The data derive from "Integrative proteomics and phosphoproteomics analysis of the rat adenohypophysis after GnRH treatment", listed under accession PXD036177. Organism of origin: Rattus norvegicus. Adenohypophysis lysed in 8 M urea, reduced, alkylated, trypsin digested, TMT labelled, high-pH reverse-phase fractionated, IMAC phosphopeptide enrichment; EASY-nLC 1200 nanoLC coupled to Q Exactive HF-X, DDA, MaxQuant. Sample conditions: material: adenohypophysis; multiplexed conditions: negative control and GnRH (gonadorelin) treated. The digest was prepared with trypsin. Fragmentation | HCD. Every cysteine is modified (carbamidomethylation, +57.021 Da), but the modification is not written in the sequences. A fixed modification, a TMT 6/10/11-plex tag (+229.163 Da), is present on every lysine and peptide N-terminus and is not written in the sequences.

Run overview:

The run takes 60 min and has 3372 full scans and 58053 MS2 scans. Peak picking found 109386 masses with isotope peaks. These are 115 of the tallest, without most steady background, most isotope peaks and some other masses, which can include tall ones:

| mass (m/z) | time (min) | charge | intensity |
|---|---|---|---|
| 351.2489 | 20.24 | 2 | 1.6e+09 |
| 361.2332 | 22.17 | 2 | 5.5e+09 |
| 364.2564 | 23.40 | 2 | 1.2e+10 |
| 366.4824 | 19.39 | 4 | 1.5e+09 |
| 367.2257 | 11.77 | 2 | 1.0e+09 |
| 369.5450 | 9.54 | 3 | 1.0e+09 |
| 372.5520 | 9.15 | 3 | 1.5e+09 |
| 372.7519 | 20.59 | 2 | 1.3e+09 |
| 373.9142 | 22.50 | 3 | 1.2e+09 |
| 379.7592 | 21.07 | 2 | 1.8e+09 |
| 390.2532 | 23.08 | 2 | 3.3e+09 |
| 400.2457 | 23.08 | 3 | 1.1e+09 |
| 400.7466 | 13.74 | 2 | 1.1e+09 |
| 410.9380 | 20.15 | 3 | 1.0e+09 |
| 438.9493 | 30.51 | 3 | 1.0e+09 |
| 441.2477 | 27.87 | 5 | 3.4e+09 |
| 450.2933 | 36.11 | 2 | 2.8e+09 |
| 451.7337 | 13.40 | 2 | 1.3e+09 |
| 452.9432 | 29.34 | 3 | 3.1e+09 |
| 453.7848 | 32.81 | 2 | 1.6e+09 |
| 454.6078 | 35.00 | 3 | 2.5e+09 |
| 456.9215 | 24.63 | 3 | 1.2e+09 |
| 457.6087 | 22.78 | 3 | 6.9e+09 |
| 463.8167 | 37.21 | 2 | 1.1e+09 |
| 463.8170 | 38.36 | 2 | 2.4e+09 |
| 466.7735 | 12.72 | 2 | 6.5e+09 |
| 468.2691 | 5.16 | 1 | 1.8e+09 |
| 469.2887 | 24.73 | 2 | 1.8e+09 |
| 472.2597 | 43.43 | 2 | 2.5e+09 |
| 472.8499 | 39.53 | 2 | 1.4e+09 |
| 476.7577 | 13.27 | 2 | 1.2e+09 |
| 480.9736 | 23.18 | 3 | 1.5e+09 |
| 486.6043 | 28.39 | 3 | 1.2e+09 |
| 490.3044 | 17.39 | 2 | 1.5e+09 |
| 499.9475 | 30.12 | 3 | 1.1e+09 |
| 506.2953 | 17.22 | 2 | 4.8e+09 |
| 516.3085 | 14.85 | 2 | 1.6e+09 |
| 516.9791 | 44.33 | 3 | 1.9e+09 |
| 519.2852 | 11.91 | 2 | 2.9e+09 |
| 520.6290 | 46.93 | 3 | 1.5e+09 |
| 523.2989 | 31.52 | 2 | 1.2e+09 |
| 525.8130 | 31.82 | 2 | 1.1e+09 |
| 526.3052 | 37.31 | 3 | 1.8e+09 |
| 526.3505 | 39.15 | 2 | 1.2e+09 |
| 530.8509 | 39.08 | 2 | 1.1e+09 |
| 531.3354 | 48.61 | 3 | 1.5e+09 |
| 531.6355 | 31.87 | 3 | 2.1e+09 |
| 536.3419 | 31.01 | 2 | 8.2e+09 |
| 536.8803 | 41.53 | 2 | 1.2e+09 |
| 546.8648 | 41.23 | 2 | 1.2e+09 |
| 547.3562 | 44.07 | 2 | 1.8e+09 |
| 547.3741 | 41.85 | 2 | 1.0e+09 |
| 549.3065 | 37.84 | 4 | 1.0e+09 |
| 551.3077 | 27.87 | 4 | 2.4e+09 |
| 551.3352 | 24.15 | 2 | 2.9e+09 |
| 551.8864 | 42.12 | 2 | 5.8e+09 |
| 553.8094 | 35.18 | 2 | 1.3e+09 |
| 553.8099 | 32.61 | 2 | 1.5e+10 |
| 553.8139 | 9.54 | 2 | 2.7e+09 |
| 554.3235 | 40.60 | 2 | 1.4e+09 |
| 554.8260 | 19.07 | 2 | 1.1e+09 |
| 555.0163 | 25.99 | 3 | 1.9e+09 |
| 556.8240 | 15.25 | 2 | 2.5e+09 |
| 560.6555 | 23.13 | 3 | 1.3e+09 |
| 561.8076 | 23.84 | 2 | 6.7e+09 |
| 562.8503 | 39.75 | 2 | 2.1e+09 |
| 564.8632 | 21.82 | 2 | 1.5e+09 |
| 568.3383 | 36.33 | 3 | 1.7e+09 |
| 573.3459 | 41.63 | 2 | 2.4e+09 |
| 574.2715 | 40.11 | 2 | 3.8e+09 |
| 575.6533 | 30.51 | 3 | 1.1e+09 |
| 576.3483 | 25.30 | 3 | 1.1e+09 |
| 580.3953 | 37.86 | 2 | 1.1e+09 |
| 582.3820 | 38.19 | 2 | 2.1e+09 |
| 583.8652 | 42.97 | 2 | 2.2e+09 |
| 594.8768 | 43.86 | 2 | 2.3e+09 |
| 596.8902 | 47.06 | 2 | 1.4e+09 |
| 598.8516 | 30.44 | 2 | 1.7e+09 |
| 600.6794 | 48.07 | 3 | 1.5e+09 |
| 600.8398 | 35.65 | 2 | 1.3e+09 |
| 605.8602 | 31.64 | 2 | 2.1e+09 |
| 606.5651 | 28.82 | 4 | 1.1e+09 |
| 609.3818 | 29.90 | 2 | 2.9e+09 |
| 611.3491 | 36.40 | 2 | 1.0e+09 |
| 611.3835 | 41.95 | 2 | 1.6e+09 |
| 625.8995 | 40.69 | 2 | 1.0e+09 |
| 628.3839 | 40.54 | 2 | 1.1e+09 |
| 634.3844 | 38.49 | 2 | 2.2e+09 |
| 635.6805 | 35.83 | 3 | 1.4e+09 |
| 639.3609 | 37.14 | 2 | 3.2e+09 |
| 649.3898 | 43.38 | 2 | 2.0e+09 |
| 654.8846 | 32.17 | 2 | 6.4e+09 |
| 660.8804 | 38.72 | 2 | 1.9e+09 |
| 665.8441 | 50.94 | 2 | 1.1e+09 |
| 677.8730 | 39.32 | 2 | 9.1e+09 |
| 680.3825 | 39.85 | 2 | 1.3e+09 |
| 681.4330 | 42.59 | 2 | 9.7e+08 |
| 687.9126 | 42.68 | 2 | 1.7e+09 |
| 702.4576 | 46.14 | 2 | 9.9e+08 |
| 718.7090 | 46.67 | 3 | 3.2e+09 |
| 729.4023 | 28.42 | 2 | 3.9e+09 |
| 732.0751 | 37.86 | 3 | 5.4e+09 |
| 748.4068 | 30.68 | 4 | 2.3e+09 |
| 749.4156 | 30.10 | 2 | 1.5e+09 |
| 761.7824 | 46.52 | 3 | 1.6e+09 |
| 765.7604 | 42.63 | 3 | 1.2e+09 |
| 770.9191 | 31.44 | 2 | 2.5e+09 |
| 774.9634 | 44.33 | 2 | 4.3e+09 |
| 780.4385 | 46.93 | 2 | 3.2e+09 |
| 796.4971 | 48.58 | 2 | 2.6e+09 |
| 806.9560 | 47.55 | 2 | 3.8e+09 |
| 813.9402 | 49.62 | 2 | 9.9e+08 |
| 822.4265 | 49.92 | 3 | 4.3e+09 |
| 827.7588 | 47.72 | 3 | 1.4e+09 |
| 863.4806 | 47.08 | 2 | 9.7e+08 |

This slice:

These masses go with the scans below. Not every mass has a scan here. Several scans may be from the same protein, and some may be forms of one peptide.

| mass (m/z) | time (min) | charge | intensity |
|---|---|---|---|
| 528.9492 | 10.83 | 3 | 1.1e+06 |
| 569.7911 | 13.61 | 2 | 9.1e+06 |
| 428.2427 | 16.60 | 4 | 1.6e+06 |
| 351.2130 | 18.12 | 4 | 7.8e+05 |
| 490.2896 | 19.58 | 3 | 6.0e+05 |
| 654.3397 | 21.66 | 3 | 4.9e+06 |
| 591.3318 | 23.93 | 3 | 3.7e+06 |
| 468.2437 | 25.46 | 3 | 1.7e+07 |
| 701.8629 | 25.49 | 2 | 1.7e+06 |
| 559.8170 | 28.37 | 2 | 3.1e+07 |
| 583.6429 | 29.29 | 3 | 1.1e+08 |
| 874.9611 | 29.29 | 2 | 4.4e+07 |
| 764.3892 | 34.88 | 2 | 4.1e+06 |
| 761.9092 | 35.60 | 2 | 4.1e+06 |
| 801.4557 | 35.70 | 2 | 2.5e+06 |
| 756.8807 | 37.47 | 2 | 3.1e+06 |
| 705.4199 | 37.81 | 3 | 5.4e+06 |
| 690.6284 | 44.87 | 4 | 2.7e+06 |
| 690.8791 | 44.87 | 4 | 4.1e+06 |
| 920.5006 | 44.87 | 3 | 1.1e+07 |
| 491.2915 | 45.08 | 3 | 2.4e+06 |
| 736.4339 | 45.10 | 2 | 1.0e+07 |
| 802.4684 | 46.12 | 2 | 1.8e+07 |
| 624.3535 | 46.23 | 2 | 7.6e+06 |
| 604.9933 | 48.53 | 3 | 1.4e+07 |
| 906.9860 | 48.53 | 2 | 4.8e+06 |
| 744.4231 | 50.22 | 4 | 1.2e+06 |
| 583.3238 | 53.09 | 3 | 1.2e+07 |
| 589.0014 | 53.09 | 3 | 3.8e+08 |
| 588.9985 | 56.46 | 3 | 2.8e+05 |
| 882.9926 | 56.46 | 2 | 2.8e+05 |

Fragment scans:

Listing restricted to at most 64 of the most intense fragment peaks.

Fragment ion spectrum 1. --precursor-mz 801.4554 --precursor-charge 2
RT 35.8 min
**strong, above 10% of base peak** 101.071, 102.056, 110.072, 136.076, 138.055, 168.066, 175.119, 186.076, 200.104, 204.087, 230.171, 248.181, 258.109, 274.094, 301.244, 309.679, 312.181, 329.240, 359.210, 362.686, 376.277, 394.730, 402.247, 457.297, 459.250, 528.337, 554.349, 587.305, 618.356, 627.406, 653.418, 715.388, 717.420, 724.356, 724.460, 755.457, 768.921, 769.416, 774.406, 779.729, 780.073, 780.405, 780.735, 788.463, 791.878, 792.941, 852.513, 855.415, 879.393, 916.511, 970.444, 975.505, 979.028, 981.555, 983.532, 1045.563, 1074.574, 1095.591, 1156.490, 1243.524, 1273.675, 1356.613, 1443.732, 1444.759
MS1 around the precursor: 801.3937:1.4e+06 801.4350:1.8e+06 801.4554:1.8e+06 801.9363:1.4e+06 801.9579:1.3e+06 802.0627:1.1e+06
Peptide: VQAVQLCQSALR
Confidence in the match: 99%
Peak assignments: 101.071 = Q immonium, 175.119 = y1, 230.171 = intact tag, 301.244 = a1, 329.240 = b1, 457.297 = b2, 528.337 = b3, 627.406 = b4, 755.457 = b5, 792.941 = parent-NH3++, 975.505 = y8, 1074.574 = y9, 1273.675 = y11
Likely co-fragmented peptide: M[Oxidation]LQVAQELSGEDMHQFHR, charge 3, m/z 801.06; its peaks: 312.181 = y2, 459.250 = y3, 587.305 = y4, 717.420 = b4, 916.511 = b6, 1045.563 = b7, 1156.490 = y9, 1243.524 = y10, 1356.613 = y11

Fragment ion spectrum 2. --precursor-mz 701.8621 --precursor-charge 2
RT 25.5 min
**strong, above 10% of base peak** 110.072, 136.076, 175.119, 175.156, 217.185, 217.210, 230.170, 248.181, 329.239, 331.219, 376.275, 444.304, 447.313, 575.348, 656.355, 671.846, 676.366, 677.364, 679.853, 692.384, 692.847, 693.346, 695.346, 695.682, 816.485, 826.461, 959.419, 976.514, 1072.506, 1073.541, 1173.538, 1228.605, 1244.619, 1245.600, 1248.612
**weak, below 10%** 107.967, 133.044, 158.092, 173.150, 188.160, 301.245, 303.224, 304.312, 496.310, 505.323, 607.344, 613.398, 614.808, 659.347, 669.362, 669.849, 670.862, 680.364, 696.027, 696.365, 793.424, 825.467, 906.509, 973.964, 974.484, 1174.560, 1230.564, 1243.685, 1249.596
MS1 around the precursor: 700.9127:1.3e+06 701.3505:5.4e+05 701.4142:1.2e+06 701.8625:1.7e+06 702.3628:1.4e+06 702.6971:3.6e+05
Peptide: TIMQLCHDR
Confidence in the match: 99%
Peak assignments: 110.072 = H immonium, 133.044 = C(cam) immonium, 158.092 = y1-NH3, 175.119 = y1, 230.170 = intact tag, 303.224 = a1, 331.219 = b1, 444.304 = b2, 575.348 = b3, 614.808 = b8++, 693.346 = parent-NH3++, 816.485 = b5, 959.419 = y7, 976.514 = b6, 1072.506 = y8, 1228.605 = b8

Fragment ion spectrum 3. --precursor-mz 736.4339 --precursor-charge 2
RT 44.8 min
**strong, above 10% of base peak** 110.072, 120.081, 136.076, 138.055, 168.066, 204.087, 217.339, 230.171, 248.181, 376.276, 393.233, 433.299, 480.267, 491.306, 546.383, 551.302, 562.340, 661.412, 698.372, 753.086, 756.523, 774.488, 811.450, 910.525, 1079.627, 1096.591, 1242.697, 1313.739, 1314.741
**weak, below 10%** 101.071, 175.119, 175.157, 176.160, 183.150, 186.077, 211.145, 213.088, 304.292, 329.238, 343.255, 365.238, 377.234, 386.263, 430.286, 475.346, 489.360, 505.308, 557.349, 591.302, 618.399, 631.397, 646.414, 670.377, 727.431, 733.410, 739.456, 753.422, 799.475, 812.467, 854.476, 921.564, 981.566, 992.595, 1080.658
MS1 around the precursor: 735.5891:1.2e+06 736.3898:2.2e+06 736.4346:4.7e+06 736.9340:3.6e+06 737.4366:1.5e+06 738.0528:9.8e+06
Peptide: YSAFLVADK
Confidence in the match: 99%
Peak assignments: 120.081 = F immonium, 136.076 = Y immonium, 230.171 = intact tag, 365.238 = a1, 376.276 = y1, 393.233 = b1, 480.267 = b2, 491.306 = y2, 551.302 = b3, 562.340 = y3, 661.412 = y4, 670.377 = a4, 698.372 = b4, 727.431 = parent-H2O++, 774.488 = y5, 811.450 = b5, 910.525 = b6, 921.564 = y6, 981.566 = b7, 992.595 = y7, 1079.627 = y8, 1096.591 = b8

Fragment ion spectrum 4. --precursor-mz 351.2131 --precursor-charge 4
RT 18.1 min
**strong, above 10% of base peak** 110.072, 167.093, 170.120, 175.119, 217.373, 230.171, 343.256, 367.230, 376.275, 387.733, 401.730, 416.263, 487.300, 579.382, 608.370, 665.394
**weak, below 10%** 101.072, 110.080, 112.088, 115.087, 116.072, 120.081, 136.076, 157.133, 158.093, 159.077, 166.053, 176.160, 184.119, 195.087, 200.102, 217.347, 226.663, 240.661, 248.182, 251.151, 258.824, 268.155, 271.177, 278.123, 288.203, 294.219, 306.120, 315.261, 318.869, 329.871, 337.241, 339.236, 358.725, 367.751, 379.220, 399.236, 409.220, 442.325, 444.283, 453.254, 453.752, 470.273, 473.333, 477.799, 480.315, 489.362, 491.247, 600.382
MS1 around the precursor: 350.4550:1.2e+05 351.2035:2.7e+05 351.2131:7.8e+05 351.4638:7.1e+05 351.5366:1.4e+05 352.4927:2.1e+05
Peptide: HLQGHLAQLR
Confidence in the match: 99%
Peak assignments: 101.072 = Q immonium, 110.072 = H immonium, 112.088 = R-NH3 immonium, 158.093 = y1-NH3, 167.093 = internal GH-CO, 175.119 = y1, 184.119 = b1++, 195.087 = internal GH, 200.102 = internal AQ, 230.171 = intact tag, 240.661 = b2++, 251.151 = internal HL, 268.155 = b5+++, 271.177 = y2-NH3, 288.203 = y2, 339.236 = a1, 367.230 = b1, 399.236 = y3-NH3, 401.730 = b5++, 416.263 = y3, 453.254 = y8-NH3++, 453.752 = y8-NH3++ isotope, 470.273 = y4-NH3, 480.315 = b2, 487.300 = y4, 600.382 = y5, 608.370 = b3, 665.394 = b4

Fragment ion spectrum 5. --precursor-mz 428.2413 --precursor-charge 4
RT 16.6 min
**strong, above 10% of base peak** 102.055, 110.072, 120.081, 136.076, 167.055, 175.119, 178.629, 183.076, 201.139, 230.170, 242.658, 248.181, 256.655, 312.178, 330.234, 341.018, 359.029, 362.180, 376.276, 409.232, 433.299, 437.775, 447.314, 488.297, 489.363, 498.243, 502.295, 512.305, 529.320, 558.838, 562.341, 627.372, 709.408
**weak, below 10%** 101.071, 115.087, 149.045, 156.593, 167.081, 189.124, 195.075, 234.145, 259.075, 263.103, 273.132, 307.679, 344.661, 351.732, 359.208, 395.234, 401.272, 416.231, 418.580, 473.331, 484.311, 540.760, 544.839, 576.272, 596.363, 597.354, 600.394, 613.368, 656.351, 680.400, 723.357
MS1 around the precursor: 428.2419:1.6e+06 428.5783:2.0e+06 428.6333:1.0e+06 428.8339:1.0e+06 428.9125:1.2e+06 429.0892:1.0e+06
Peptide: EIHAHM[Oxidation]EQLK
Confidence in the match: 99%
Peak assignments: 101.071 = Q immonium, 102.055 = E immonium, 110.072 = H immonium, 230.170 = intact tag, 359.208 = b1, 376.276 = y1, 409.232 = b5++, 489.363 = y2, 600.394 = y3-NH3, 680.400 = b4

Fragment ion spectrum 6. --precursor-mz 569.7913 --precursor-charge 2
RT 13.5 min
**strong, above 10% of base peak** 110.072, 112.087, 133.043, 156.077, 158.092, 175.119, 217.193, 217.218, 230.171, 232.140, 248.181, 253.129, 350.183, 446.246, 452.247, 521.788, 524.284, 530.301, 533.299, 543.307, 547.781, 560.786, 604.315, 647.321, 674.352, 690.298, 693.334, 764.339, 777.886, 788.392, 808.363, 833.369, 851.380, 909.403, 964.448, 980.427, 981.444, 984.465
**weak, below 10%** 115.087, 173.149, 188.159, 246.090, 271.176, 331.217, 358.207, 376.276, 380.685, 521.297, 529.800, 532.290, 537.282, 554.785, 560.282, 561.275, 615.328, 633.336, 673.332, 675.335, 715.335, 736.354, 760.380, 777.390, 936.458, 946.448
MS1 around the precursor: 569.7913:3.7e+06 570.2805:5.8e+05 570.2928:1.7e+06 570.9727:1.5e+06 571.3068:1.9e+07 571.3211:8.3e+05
Peptide: TDSACSLR
Confidence in the match: 99%
Peak assignments: 112.087 = R-NH3 immonium, 133.043 = C(cam) immonium, 158.092 = y1-NH3, 175.119 = y1, 230.171 = intact tag, 271.176 = y2-NH3, 331.217 = b1, 358.207 = y3-NH3, 446.246 = b2, 560.786 = parent-H2O++, 561.275 = parent-NH3++, 604.315 = b4, 693.334 = y6, 736.354 = a5, 764.339 = b5, 808.363 = y7, 833.369 = b6-H2O, 851.380 = b6, 946.448 = b7-H2O

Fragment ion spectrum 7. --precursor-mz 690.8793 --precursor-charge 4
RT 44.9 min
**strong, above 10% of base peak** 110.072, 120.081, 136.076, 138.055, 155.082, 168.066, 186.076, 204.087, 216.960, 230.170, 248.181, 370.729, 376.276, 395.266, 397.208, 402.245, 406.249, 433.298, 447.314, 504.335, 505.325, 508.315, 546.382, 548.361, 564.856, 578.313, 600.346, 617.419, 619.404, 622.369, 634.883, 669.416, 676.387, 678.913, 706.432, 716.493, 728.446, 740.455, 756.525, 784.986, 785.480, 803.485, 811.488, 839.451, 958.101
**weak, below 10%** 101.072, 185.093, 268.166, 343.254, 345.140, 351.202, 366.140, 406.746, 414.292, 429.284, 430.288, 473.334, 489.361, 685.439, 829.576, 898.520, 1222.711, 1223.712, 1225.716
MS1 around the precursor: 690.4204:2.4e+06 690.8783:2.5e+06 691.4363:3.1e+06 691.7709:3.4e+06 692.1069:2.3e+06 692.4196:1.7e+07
Peptide: IAPSAAASQELYEPGLEPSATAK with an M+1 precursor
Confidence in the match: 99%
Peak assignments: 101.072 = Q immonium, 136.076 = Y immonium, 230.170 = intact tag, 268.166 = internal PGL, 343.254 = b1, 345.140 = internal SQE, 376.276 = y1, 397.208 = internal EPGL, 402.245 = y6++, 414.292 = b2, 430.288 = y2-NH3, 447.314 = y2, 548.361 = y3, 600.346 = y10++, 619.404 = y4, 669.416 = b5, 706.432 = y5, 740.455 = b6, 785.480 = y6-H2O, 803.485 = y6, 811.488 = b7, 898.520 = b8

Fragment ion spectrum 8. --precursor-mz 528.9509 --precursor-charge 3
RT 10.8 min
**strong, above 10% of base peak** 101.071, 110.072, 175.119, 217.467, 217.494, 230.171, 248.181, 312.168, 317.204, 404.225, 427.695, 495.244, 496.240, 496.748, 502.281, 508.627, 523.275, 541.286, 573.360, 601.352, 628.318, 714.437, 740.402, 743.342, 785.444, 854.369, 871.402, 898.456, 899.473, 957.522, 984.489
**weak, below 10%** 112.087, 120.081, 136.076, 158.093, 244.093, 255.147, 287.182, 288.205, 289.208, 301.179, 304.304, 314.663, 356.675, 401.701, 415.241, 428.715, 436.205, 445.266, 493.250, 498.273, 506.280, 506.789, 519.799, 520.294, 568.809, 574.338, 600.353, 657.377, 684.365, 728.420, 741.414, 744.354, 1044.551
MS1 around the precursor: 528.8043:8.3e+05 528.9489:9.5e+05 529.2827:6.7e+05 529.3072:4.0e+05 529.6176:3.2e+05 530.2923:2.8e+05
Peptide: SQGVIQDSHTQR
Confidence in the match: 99%
Peak assignments: 101.071 = Q immonium, 110.072 = H immonium, 112.087 = R-NH3 immonium, 158.093 = y1-NH3, 175.119 = y1, 230.171 = intact tag, 244.093 = internal QD, 289.208 = a1, 314.663 = y5++, 317.204 = b1, 404.225 = y3, 427.695 = y7-NH3++, 436.205 = y7++, 445.266 = b2, 502.281 = b3, 523.275 = parent-NH3+++, 541.286 = y4, 573.360 = a4, 601.352 = b4, 628.318 = y5, 714.437 = b5, 743.342 = y6, 854.369 = y7-NH3, 871.402 = y7, 957.522 = b7, 984.489 = y8, 1044.551 = b8

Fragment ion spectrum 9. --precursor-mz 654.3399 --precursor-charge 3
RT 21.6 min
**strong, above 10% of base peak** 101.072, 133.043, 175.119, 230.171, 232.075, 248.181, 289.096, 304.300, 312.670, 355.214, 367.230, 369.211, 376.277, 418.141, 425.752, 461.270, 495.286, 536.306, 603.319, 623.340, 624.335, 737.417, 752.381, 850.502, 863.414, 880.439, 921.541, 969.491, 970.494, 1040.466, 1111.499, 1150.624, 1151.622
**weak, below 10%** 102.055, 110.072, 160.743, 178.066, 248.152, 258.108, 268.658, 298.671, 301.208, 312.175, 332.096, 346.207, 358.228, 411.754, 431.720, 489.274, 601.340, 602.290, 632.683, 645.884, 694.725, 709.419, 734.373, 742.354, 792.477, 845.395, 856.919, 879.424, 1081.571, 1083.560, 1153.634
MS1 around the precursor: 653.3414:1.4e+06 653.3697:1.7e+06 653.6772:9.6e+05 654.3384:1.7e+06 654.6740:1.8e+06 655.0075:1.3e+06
Peptide: HQELLACQESCK
Confidence in the match: 99%
Peak assignments: 101.072 = Q immonium, 102.055 = E immonium, 110.072 = H immonium, 133.043 = C(cam) immonium, 230.171 = intact tag, 232.075 = internal AC, 248.152 = b2++, 258.108 = internal QE, 268.658 = y2++, 289.096 = internal CQ, 312.175 = y3++, 312.670 = b3++, 367.230 = b1, 369.211 = b4++, 376.277 = y1, 418.141 = internal CQE, 425.752 = b5++, 431.720 = y5-H2O++, 461.270 = b6++, 495.286 = b2, 536.306 = y2, 623.340 = y3, 624.335 = b3, 709.419 = a4, 734.373 = y4-H2O, 737.417 = b4, 752.381 = y4, 850.502 = b5, 863.414 = y5-NH3, 880.439 = y5, 921.541 = b6, 1040.466 = y6, 1081.571 = b7, 1111.499 = y7

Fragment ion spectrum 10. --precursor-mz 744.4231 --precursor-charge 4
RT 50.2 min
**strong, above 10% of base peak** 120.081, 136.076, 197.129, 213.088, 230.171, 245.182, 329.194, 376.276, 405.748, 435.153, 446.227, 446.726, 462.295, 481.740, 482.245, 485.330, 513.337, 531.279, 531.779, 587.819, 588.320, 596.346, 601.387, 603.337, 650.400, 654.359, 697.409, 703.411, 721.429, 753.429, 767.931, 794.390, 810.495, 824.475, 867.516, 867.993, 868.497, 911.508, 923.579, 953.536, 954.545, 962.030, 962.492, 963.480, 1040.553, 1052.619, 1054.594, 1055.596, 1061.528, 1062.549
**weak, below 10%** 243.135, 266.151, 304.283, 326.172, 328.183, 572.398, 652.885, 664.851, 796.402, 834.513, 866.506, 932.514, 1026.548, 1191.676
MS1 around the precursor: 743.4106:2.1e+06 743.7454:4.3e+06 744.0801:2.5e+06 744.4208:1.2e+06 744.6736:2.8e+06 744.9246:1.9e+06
Peptide: LAAPDLLETSSLETITQQLAHHK
Confidence in the match: 99%
Peak assignments: 230.171 = intact tag, 326.172 = internal PDL, 376.276 = y1, 485.330 = b3, 513.337 = y2, 596.346 = y8++, 650.400 = y3, 652.885 = y9++, 697.409 = b5, 703.411 = y10++, 721.429 = y4, 767.931 = y11++, 810.495 = b6, 824.475 = y12++, 834.513 = y5, 867.993 = y13++, 868.497 = y13++ isotope, 911.508 = y14++, 923.579 = b7, 962.030 = y15++, 1026.548 = y16++, 1052.619 = b8, 1191.676 = y8
Likely co-fragmented peptide: FDTGSGPAVLTSLVPVEPGR, charge 3, m/z 743.41; its peaks: 329.194 = y3, 654.359 = y6, 753.429 = y7, 794.390 = b6, 866.506 = y8, 1054.594 = y10

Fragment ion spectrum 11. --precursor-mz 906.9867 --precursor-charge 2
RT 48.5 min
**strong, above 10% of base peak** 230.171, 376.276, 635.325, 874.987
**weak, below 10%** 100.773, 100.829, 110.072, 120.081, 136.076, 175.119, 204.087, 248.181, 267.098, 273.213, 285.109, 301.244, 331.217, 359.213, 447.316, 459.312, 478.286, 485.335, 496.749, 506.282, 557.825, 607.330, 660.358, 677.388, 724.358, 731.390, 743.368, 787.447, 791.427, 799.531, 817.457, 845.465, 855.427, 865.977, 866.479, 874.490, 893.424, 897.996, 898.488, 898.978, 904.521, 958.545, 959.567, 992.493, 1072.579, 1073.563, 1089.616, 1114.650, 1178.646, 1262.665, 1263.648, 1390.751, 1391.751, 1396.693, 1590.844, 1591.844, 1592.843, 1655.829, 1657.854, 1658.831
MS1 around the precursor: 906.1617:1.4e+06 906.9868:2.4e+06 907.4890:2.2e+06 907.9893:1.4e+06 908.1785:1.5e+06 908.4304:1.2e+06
Peptide: EFEPLLNW[Dioxidation]M[Oxidation]K
Confidence in the match: 90%
Peak assignments: 120.081 = F immonium, 230.171 = intact tag, 331.217 = a1, 359.213 = b1, 376.276 = y1, 459.312 = y2-CH4SO, 478.286 = a2, 506.282 = b2, 607.330 = a3, 635.325 = b3, 677.388 = y3-CH4SO, 724.358 = y3-NH3, 791.427 = y4-CH4SO, 845.465 = b5, 855.427 = y4, 874.987 = parent-CH4SO++, 958.545 = b6, 1114.650 = y7-CH4SO, 1178.646 = y7, 1390.751 = y9-CH4SO, 1391.751 = y9-CH4SO isotope

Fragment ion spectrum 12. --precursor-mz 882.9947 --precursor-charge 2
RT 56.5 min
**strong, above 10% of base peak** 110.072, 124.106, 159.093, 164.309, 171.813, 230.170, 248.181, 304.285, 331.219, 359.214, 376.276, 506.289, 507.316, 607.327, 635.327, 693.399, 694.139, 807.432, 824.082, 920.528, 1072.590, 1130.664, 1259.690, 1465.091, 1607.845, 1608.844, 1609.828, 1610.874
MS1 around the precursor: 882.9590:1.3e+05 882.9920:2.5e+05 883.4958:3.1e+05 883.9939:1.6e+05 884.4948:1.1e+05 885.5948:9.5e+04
Against scan 11, the neutral mass is about 47.98 Da lighter. The peaks in common include scan 11's b1, b2, b3 and y1. Shifted by that mass: scan 11's y4 to 807.432, y7 to 1130.664.
Peptide: EFEPLLNWMK
Confidence in the match: 99%
Peak assignments: 159.093 = W immonium, 230.170 = intact tag, 331.219 = a1, 359.214 = b1, 376.276 = y1, 506.289 = b2, 507.316 = y2, 607.327 = a3, 635.327 = b3, 693.399 = y3, 807.432 = y4, 920.528 = y5, 1072.590 = b7, 1130.664 = y7, 1259.690 = y8

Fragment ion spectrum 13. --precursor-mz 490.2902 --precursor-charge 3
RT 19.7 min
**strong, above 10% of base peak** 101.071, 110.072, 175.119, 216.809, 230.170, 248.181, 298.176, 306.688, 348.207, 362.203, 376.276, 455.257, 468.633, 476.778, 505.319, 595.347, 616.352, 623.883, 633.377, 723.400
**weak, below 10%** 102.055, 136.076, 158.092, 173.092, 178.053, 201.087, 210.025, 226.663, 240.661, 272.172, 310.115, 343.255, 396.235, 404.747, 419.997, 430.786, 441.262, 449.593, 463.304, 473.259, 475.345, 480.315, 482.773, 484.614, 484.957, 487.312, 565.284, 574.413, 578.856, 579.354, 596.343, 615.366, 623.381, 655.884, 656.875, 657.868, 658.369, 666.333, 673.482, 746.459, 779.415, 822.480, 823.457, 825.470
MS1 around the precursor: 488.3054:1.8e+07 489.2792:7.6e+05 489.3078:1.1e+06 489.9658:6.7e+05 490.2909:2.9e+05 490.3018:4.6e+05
Peptide: IHDQIQEK
Confidence in the match: 99%
Peak assignments: 101.071 = Q immonium, 102.055 = E immonium, 110.072 = H immonium, 230.170 = intact tag, 240.661 = b2++, 298.176 = b3++, 343.255 = b1, 362.203 = b4++, 376.276 = y1, 480.315 = b2, 482.773 = b6++, 484.614 = parent-NH3+++, 487.312 = y2-H2O, 505.319 = y2, 595.347 = b3, 615.366 = y3-H2O, 616.352 = y3-NH3, 633.377 = y3, 723.400 = b4, 746.459 = y4

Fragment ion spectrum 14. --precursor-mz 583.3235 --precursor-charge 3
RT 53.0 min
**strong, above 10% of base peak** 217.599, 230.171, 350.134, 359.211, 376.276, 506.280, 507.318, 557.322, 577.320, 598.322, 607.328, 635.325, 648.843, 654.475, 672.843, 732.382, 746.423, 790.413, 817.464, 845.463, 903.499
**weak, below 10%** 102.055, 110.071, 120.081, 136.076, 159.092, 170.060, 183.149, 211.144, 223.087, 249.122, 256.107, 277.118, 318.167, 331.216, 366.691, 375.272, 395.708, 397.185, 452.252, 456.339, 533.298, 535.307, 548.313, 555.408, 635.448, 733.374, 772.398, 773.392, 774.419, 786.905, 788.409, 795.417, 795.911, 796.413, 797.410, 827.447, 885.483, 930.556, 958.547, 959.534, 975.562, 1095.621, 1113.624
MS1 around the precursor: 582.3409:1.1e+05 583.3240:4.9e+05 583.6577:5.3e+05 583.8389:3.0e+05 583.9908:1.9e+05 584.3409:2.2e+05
Compared with scan 12, the neutral mass is about 17.03 Da lighter. The peaks in common include that scan's b1, b2, b3, y1 and y2. Moved by the same mass: that scan's y4 to 790.413, y5 to 903.499, y7 to 1113.624.
Peptide: EFEPLLN[Ammonia-loss]WMK
Confidence in the match: 75%
Peak assignments: 102.055 = E immonium, 120.081 = F immonium, 159.092 = W immonium, 183.149 = internal PL-CO, 211.144 = internal PL, 230.171 = intact tag, 249.122 = internal FE-CO, 277.118 = internal FE, 331.216 = a1, 359.211 = b1, 376.276 = y1, 395.708 = y4++, 397.185 = internal LN[Ammonia-loss]W, 452.252 = y5++, 506.280 = b2, 507.318 = y2, 557.322 = y7++, 577.320 = parent-H2O+++, 607.328 = a3, 635.325 = b3, 732.382 = b4, 772.398 = y4-H2O, 773.392 = y4-NH3, 790.413 = y4, 817.464 = a5, 827.447 = b5-H2O, 845.463 = b5, 903.499 = y5, 930.556 = a6, 958.547 = b6, 1113.624 = y7

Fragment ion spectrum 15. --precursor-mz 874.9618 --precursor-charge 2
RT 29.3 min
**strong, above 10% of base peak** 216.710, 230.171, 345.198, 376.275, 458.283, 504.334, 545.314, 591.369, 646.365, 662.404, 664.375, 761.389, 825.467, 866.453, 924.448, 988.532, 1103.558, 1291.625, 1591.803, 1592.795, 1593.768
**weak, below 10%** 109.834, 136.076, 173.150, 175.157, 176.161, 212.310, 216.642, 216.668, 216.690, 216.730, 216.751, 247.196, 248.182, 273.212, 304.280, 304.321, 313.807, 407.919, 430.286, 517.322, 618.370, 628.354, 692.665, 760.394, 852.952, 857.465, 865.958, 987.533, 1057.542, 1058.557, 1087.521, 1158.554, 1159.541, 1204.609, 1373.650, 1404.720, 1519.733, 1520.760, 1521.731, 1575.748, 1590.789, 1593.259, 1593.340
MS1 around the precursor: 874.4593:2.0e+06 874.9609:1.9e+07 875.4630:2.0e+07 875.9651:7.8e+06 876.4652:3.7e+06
Peptide: DISTN[Deamidated]YYASQK
Confidence in the match: 99%
Peak assignments: 136.076 = Y immonium, 230.171 = intact tag, 345.198 = b1, 376.275 = y1, 430.286 = a2, 458.283 = b2, 504.334 = y2, 517.322 = a3, 545.314 = b3, 591.369 = y3, 618.370 = a4, 628.354 = b4-H2O, 646.365 = b4, 662.404 = y4, 761.389 = b5, 825.467 = y5, 865.958 = parent-H2O++, 866.453 = parent-NH3++, 924.448 = b6, 988.532 = y6, 1087.521 = b7, 1103.558 = y7, 1158.554 = b8, 1204.609 = y8, 1291.625 = y9, 1373.650 = b10, 1404.720 = y10

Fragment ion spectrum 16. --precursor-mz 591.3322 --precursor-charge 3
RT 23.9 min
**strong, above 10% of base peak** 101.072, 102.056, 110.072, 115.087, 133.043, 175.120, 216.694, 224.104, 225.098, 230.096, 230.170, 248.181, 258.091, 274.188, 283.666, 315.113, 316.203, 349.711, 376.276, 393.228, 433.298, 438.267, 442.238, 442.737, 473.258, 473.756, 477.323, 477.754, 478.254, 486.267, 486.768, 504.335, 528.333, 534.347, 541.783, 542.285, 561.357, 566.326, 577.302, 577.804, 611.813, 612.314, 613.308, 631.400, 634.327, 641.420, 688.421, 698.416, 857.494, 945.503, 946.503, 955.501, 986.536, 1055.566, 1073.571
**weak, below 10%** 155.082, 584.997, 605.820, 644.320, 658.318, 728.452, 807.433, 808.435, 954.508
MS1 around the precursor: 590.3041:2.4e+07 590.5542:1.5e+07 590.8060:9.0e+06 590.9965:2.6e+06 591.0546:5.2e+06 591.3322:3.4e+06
Peptide: GQLLSEESHGAGK with an M+1 precursor
Confidence in the match: 99%
Peak assignments: 101.072 = Q immonium, 102.056 = E immonium, 110.072 = H immonium, 230.170 = intact tag, 349.711 = y5++, 376.276 = y1, 393.228 = y6++, 433.298 = y2, 504.335 = y3, 528.333 = b3, 561.357 = y4, 584.997 = parent-H2O+++, 605.820 = b9++, 634.327 = b10++, 641.420 = b4, 698.416 = y5, 728.452 = b5, 857.494 = b6, 986.536 = b7, 1055.566 = b8-H2O, 1073.571 = b8

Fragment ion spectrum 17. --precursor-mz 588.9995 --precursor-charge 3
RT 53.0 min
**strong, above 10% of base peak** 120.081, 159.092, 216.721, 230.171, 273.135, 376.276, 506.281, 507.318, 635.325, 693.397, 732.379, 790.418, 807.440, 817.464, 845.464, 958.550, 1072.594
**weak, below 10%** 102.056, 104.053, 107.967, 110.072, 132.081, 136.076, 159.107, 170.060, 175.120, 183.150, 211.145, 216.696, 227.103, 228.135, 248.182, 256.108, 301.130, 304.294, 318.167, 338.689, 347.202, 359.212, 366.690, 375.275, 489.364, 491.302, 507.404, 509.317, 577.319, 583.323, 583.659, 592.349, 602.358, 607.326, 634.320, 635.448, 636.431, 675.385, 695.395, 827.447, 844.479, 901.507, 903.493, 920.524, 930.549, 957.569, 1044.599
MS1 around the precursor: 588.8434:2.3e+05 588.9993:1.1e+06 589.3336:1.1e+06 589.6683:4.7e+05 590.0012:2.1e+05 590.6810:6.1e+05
Same neutral mass as scan 12, at another charge, but 4 min earlier. The peaks in common include that scan's b2, b3, b7, y1, y2, y3, y4 and y5.
Peptide: EFEPLLNWMK
Confidence in the match: 99%
Peak assignments: 102.056 = E immonium, 104.053 = M immonium, 120.081 = F immonium, 159.092 = W immonium, 183.150 = internal PL-CO, 211.145 = internal PL, 227.103 = internal EP, 228.135 = internal LN, 230.171 = intact tag, 273.135 = internal NW-CO, 301.130 = internal NW, 338.689 = y3-NH3++, 347.202 = y3++, 359.212 = b1, 376.276 = y1, 506.281 = b2, 507.318 = y2, 583.323 = parent-NH3+++, 583.659 = parent-NH3+++ isotope, 607.326 = a3, 635.325 = b3, 675.385 = y3-H2O, 693.397 = y3, 732.379 = b4, 790.418 = y4-NH3, 807.440 = y4, 817.464 = a5, 827.447 = b5-H2O, 845.464 = b5, 903.493 = y5-NH3, 920.524 = y5, 930.549 = a6, 958.550 = b6, 1044.599 = a7, 1072.594 = b7

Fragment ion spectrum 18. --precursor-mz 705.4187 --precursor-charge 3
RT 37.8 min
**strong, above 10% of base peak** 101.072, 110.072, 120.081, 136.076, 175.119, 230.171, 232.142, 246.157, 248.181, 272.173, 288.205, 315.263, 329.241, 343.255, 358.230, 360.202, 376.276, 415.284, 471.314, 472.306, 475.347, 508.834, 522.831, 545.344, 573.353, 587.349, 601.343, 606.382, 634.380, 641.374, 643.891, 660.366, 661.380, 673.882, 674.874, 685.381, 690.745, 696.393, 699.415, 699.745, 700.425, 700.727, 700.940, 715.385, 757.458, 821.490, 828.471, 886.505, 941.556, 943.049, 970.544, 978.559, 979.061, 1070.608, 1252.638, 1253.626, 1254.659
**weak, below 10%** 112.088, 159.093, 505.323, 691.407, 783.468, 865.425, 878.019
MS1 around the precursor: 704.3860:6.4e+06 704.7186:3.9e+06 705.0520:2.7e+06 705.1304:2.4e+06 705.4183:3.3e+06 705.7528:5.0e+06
Peptide: IKENTEIINQLQGR
Confidence in the match: 99%
Peak assignments: 101.072 = Q immonium, 112.088 = R-NH3 immonium, 175.119 = y1, 230.171 = intact tag, 232.142 = y2, 315.263 = a1, 343.255 = b1, 360.202 = y3, 415.284 = b3++, 472.306 = b4++, 522.831 = b5++, 587.349 = b6++, 601.343 = y5, 643.891 = b7++, 699.415 = parent-H2O+++, 699.745 = parent-NH3+++, 700.425 = b8++, 715.385 = y6, 757.458 = b9++, 821.490 = b10++, 828.471 = y7, 878.019 = b11++, 886.505 = y13++, 941.556 = y8, 1070.608 = y9

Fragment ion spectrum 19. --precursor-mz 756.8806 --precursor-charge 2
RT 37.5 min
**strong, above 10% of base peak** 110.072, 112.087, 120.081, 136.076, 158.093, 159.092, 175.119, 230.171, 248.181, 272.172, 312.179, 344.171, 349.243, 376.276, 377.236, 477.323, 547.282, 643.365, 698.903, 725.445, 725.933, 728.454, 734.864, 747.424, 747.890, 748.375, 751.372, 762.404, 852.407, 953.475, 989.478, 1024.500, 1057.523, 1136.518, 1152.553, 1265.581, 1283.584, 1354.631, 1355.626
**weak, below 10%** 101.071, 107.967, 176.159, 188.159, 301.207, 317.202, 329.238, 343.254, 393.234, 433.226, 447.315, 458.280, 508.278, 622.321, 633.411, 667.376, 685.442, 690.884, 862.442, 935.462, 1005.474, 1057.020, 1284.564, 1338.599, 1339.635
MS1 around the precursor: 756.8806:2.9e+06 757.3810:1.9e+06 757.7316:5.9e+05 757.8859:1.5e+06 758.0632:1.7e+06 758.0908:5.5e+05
Peptide: FMNETTAQWR
Confidence in the match: 99%
Peak assignments: 101.071 = Q immonium, 112.087 = R-NH3 immonium, 120.081 = F immonium, 158.093 = y1-NH3, 159.092 = W immonium, 175.119 = y1, 230.171 = intact tag, 344.171 = y2-NH3, 349.243 = a1, 377.236 = b1, 508.278 = b2, 622.321 = b3, 748.375 = parent-NH3++, 751.372 = b4, 762.404 = y6, 852.407 = b5, 935.462 = b6-H2O, 953.475 = b6, 1005.474 = y8, 1024.500 = b7, 1136.518 = y9, 1152.553 = b8

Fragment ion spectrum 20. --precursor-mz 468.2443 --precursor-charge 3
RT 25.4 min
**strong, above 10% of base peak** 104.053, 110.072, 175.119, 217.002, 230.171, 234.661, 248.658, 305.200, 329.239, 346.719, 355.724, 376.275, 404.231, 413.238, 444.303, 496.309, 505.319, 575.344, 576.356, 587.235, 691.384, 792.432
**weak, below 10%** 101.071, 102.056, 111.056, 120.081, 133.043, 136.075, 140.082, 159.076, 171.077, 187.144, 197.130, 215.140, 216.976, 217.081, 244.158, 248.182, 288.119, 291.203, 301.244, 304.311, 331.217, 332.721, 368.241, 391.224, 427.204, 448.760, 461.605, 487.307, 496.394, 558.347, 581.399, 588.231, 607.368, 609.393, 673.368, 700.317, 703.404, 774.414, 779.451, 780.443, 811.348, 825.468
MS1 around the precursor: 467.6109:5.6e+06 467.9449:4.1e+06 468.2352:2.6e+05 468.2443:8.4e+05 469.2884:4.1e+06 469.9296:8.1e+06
The same neutral mass as scan 2, in a different charge state and at about the same time. Shared peaks include that scan's b1, b2, b3 and y1.
Peptide: TIMQLCHDR
Confidence in the match: 90%
Peak assignments: 101.071 = Q immonium, 104.053 = M immonium, 110.072 = H immonium, 133.043 = C(cam) immonium, 175.119 = y1, 230.171 = intact tag, 331.217 = b1, 427.204 = y3, 444.303 = b2, 575.344 = b3, 587.235 = y4, 700.317 = y5, 703.404 = b4, 811.348 = y6-NH3

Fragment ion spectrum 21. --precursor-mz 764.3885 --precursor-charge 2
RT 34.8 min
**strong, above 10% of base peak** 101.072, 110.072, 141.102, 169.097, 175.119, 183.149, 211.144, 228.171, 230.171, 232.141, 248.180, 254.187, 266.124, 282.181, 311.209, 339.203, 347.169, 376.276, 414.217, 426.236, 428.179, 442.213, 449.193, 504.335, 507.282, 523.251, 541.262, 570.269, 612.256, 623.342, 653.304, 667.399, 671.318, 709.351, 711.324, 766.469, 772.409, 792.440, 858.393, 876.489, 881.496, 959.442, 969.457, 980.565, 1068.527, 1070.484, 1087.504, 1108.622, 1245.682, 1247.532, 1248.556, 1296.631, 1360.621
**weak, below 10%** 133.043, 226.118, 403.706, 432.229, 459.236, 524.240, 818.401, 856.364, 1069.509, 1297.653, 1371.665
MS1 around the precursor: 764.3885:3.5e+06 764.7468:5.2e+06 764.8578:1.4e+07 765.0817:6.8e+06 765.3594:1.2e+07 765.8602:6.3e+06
Peptide: SDCTYIVLN[Deamidated]GR
Confidence in the match: 90%
Peak assignments: 133.043 = C(cam) immonium, 175.119 = y1, 230.171 = intact tag, 232.141 = y2, 347.169 = y3, 414.217 = b2-H2O, 432.229 = b2, 856.364 = b5, 969.457 = b6, 1068.527 = b7, 1296.631 = b9

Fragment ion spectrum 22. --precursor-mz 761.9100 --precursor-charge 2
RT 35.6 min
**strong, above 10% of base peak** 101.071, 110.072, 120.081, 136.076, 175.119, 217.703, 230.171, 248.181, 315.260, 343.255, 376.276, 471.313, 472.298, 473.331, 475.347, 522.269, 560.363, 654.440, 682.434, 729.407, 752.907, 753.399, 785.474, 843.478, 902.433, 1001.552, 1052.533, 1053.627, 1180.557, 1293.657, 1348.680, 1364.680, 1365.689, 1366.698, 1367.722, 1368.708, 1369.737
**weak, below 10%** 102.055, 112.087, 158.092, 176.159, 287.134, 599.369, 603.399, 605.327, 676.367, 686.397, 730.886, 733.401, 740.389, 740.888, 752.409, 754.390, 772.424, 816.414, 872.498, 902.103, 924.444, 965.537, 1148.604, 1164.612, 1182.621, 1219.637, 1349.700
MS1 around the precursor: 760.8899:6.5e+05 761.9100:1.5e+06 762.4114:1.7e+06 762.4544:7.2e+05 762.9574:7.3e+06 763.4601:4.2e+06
Peptide: IQQSVSEFAER
Confidence in the match: 99%
Peak assignments: 101.071 = Q immonium, 102.055 = E immonium, 112.087 = R-NH3 immonium, 120.081 = F immonium, 158.092 = y1-NH3, 175.119 = y1, 230.171 = intact tag, 287.134 = y2-NH3, 315.260 = a1, 343.255 = b1, 471.313 = b2, 522.269 = y4, 599.369 = b3, 686.397 = b4, 752.907 = parent-H2O++, 753.399 = parent-NH3++, 785.474 = b5, 872.498 = b6, 924.444 = y8, 1001.552 = b7, 1148.604 = b8, 1180.557 = y10, 1219.637 = b9, 1348.680 = b10

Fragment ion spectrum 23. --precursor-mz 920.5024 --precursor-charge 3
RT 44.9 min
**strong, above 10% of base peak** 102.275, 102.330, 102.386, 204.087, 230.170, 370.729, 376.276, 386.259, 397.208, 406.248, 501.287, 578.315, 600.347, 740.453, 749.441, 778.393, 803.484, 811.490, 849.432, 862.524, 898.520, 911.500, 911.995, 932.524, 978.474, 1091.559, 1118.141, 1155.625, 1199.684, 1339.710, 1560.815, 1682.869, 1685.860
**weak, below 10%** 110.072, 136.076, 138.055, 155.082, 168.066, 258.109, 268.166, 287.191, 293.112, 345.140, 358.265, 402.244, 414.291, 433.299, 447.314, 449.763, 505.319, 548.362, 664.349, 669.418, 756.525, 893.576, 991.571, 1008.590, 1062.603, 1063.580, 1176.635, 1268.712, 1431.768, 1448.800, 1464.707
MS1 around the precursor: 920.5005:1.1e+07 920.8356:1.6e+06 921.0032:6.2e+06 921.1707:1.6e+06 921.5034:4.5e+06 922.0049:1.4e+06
Peptide: IAPSAAASQELYEPGLEPSATAK
Confidence in the match: 99%
Peak assignments: 136.076 = Y immonium, 230.170 = intact tag, 268.166 = internal PGL, 345.140 = internal SQE, 358.265 = y1-H2O, 376.276 = y1, 397.208 = internal EPGL, 402.244 = y6++, 414.291 = b2, 447.314 = y2, 548.362 = y3, 600.347 = y10++, 669.418 = b5, 740.453 = b6, 803.484 = y6, 811.490 = b7, 898.520 = b8, 932.524 = y7, 1155.625 = b10, 1199.684 = y10, 1268.712 = b11, 1431.768 = b12, 1560.815 = b13

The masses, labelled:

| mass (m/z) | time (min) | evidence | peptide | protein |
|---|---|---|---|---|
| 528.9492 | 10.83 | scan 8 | SQGVIQDSHTQR | Syne1 |
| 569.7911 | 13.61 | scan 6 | TDSACSLR | Syne1 |
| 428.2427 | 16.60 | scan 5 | EIHAHM[Oxidation]EQLK | Syne1 |
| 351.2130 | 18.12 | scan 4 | HLQGHLAQLR | Syne1 |
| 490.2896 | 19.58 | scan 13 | IHDQIQEK | Syne1 |
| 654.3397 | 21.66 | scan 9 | HQELLACQESCK | Syne1 |
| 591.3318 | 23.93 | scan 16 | GQLLSEESHGAGK with an M+1 precursor | Syne1 |
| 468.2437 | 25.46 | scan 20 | TIMQLCHDR | Polr2e |
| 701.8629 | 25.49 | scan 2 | TIMQLCHDR | Polr2e |
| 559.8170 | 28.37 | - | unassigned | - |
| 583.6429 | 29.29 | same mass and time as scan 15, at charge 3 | DISTN[Deamidated]YYASQK | Hsp90b1 |
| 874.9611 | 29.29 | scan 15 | DISTN[Deamidated]YYASQK | Hsp90b1 |
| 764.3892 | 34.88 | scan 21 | SDCTYIVLN[Deamidated]GR | Pnpla6 |
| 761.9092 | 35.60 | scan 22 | IQQSVSEFAER | Syne1 |
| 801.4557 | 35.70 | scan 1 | VQAVQLCQSALR | Syne1 |
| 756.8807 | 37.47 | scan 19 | FMNETTAQWR | Syne1 |
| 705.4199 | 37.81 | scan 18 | IKENTEIINQLQGR | Syne1 |
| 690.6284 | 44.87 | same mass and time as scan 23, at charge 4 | IAPSAAASQELYEPGLEPSATAK | Syne1 |
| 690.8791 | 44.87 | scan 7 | IAPSAAASQELYEPGLEPSATAK with an M+1 precursor | Syne1 |
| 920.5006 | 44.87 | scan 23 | IAPSAAASQELYEPGLEPSATAK | Syne1 |
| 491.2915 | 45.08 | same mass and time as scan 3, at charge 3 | YSAFLVADK | Hsp90b1 |
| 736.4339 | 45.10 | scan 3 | YSAFLVADK | Hsp90b1 |
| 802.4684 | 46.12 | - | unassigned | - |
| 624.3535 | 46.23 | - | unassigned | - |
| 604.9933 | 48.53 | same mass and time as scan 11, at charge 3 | EFEPLLNW[Dioxidation]M[Oxidation]K | Hsp90b1 |
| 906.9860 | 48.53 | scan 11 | EFEPLLNW[Dioxidation]M[Oxidation]K | Hsp90b1 |
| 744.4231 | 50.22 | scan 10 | LAAPDLLETSSLETITQQLAHHK | Syne1 |
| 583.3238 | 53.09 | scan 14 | EFEPLLN[Ammonia-loss]WMK (uncertain) | Hsp90b1, if the peptide is right |
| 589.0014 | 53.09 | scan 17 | EFEPLLNWMK | Hsp90b1 |
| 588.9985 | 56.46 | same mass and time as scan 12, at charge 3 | EFEPLLNWMK | Hsp90b1 |
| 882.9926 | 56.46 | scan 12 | EFEPLLNWMK | Hsp90b1 |

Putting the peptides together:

- Scans 1, 4, 5, 6, 7, 8, 9, 10, 13, 16, 18, 19, 22 and 23: 13 peptides of Spectrin repeat containing nuclear envelope protein 1 (Syne1, A0ABK0LEP2). These scans cover residues 576-585, 845-856, 1552-1562, 1810-1819, 2569-2581, 3777-3786, 3933-3955, 5070-5081, 5208-5221, 5397-5404, 5674-5685, 5917-5939 and 8075-8082 of its 8820 residues.
- Scans 3, 11, 12, 15 and 17: 3 peptides of Endoplasmin (Hsp90b1, Q66HD0). These scans cover residues 200-208, 614-623 and 672-682 of its 804 residues. Scan 14 may belong here too.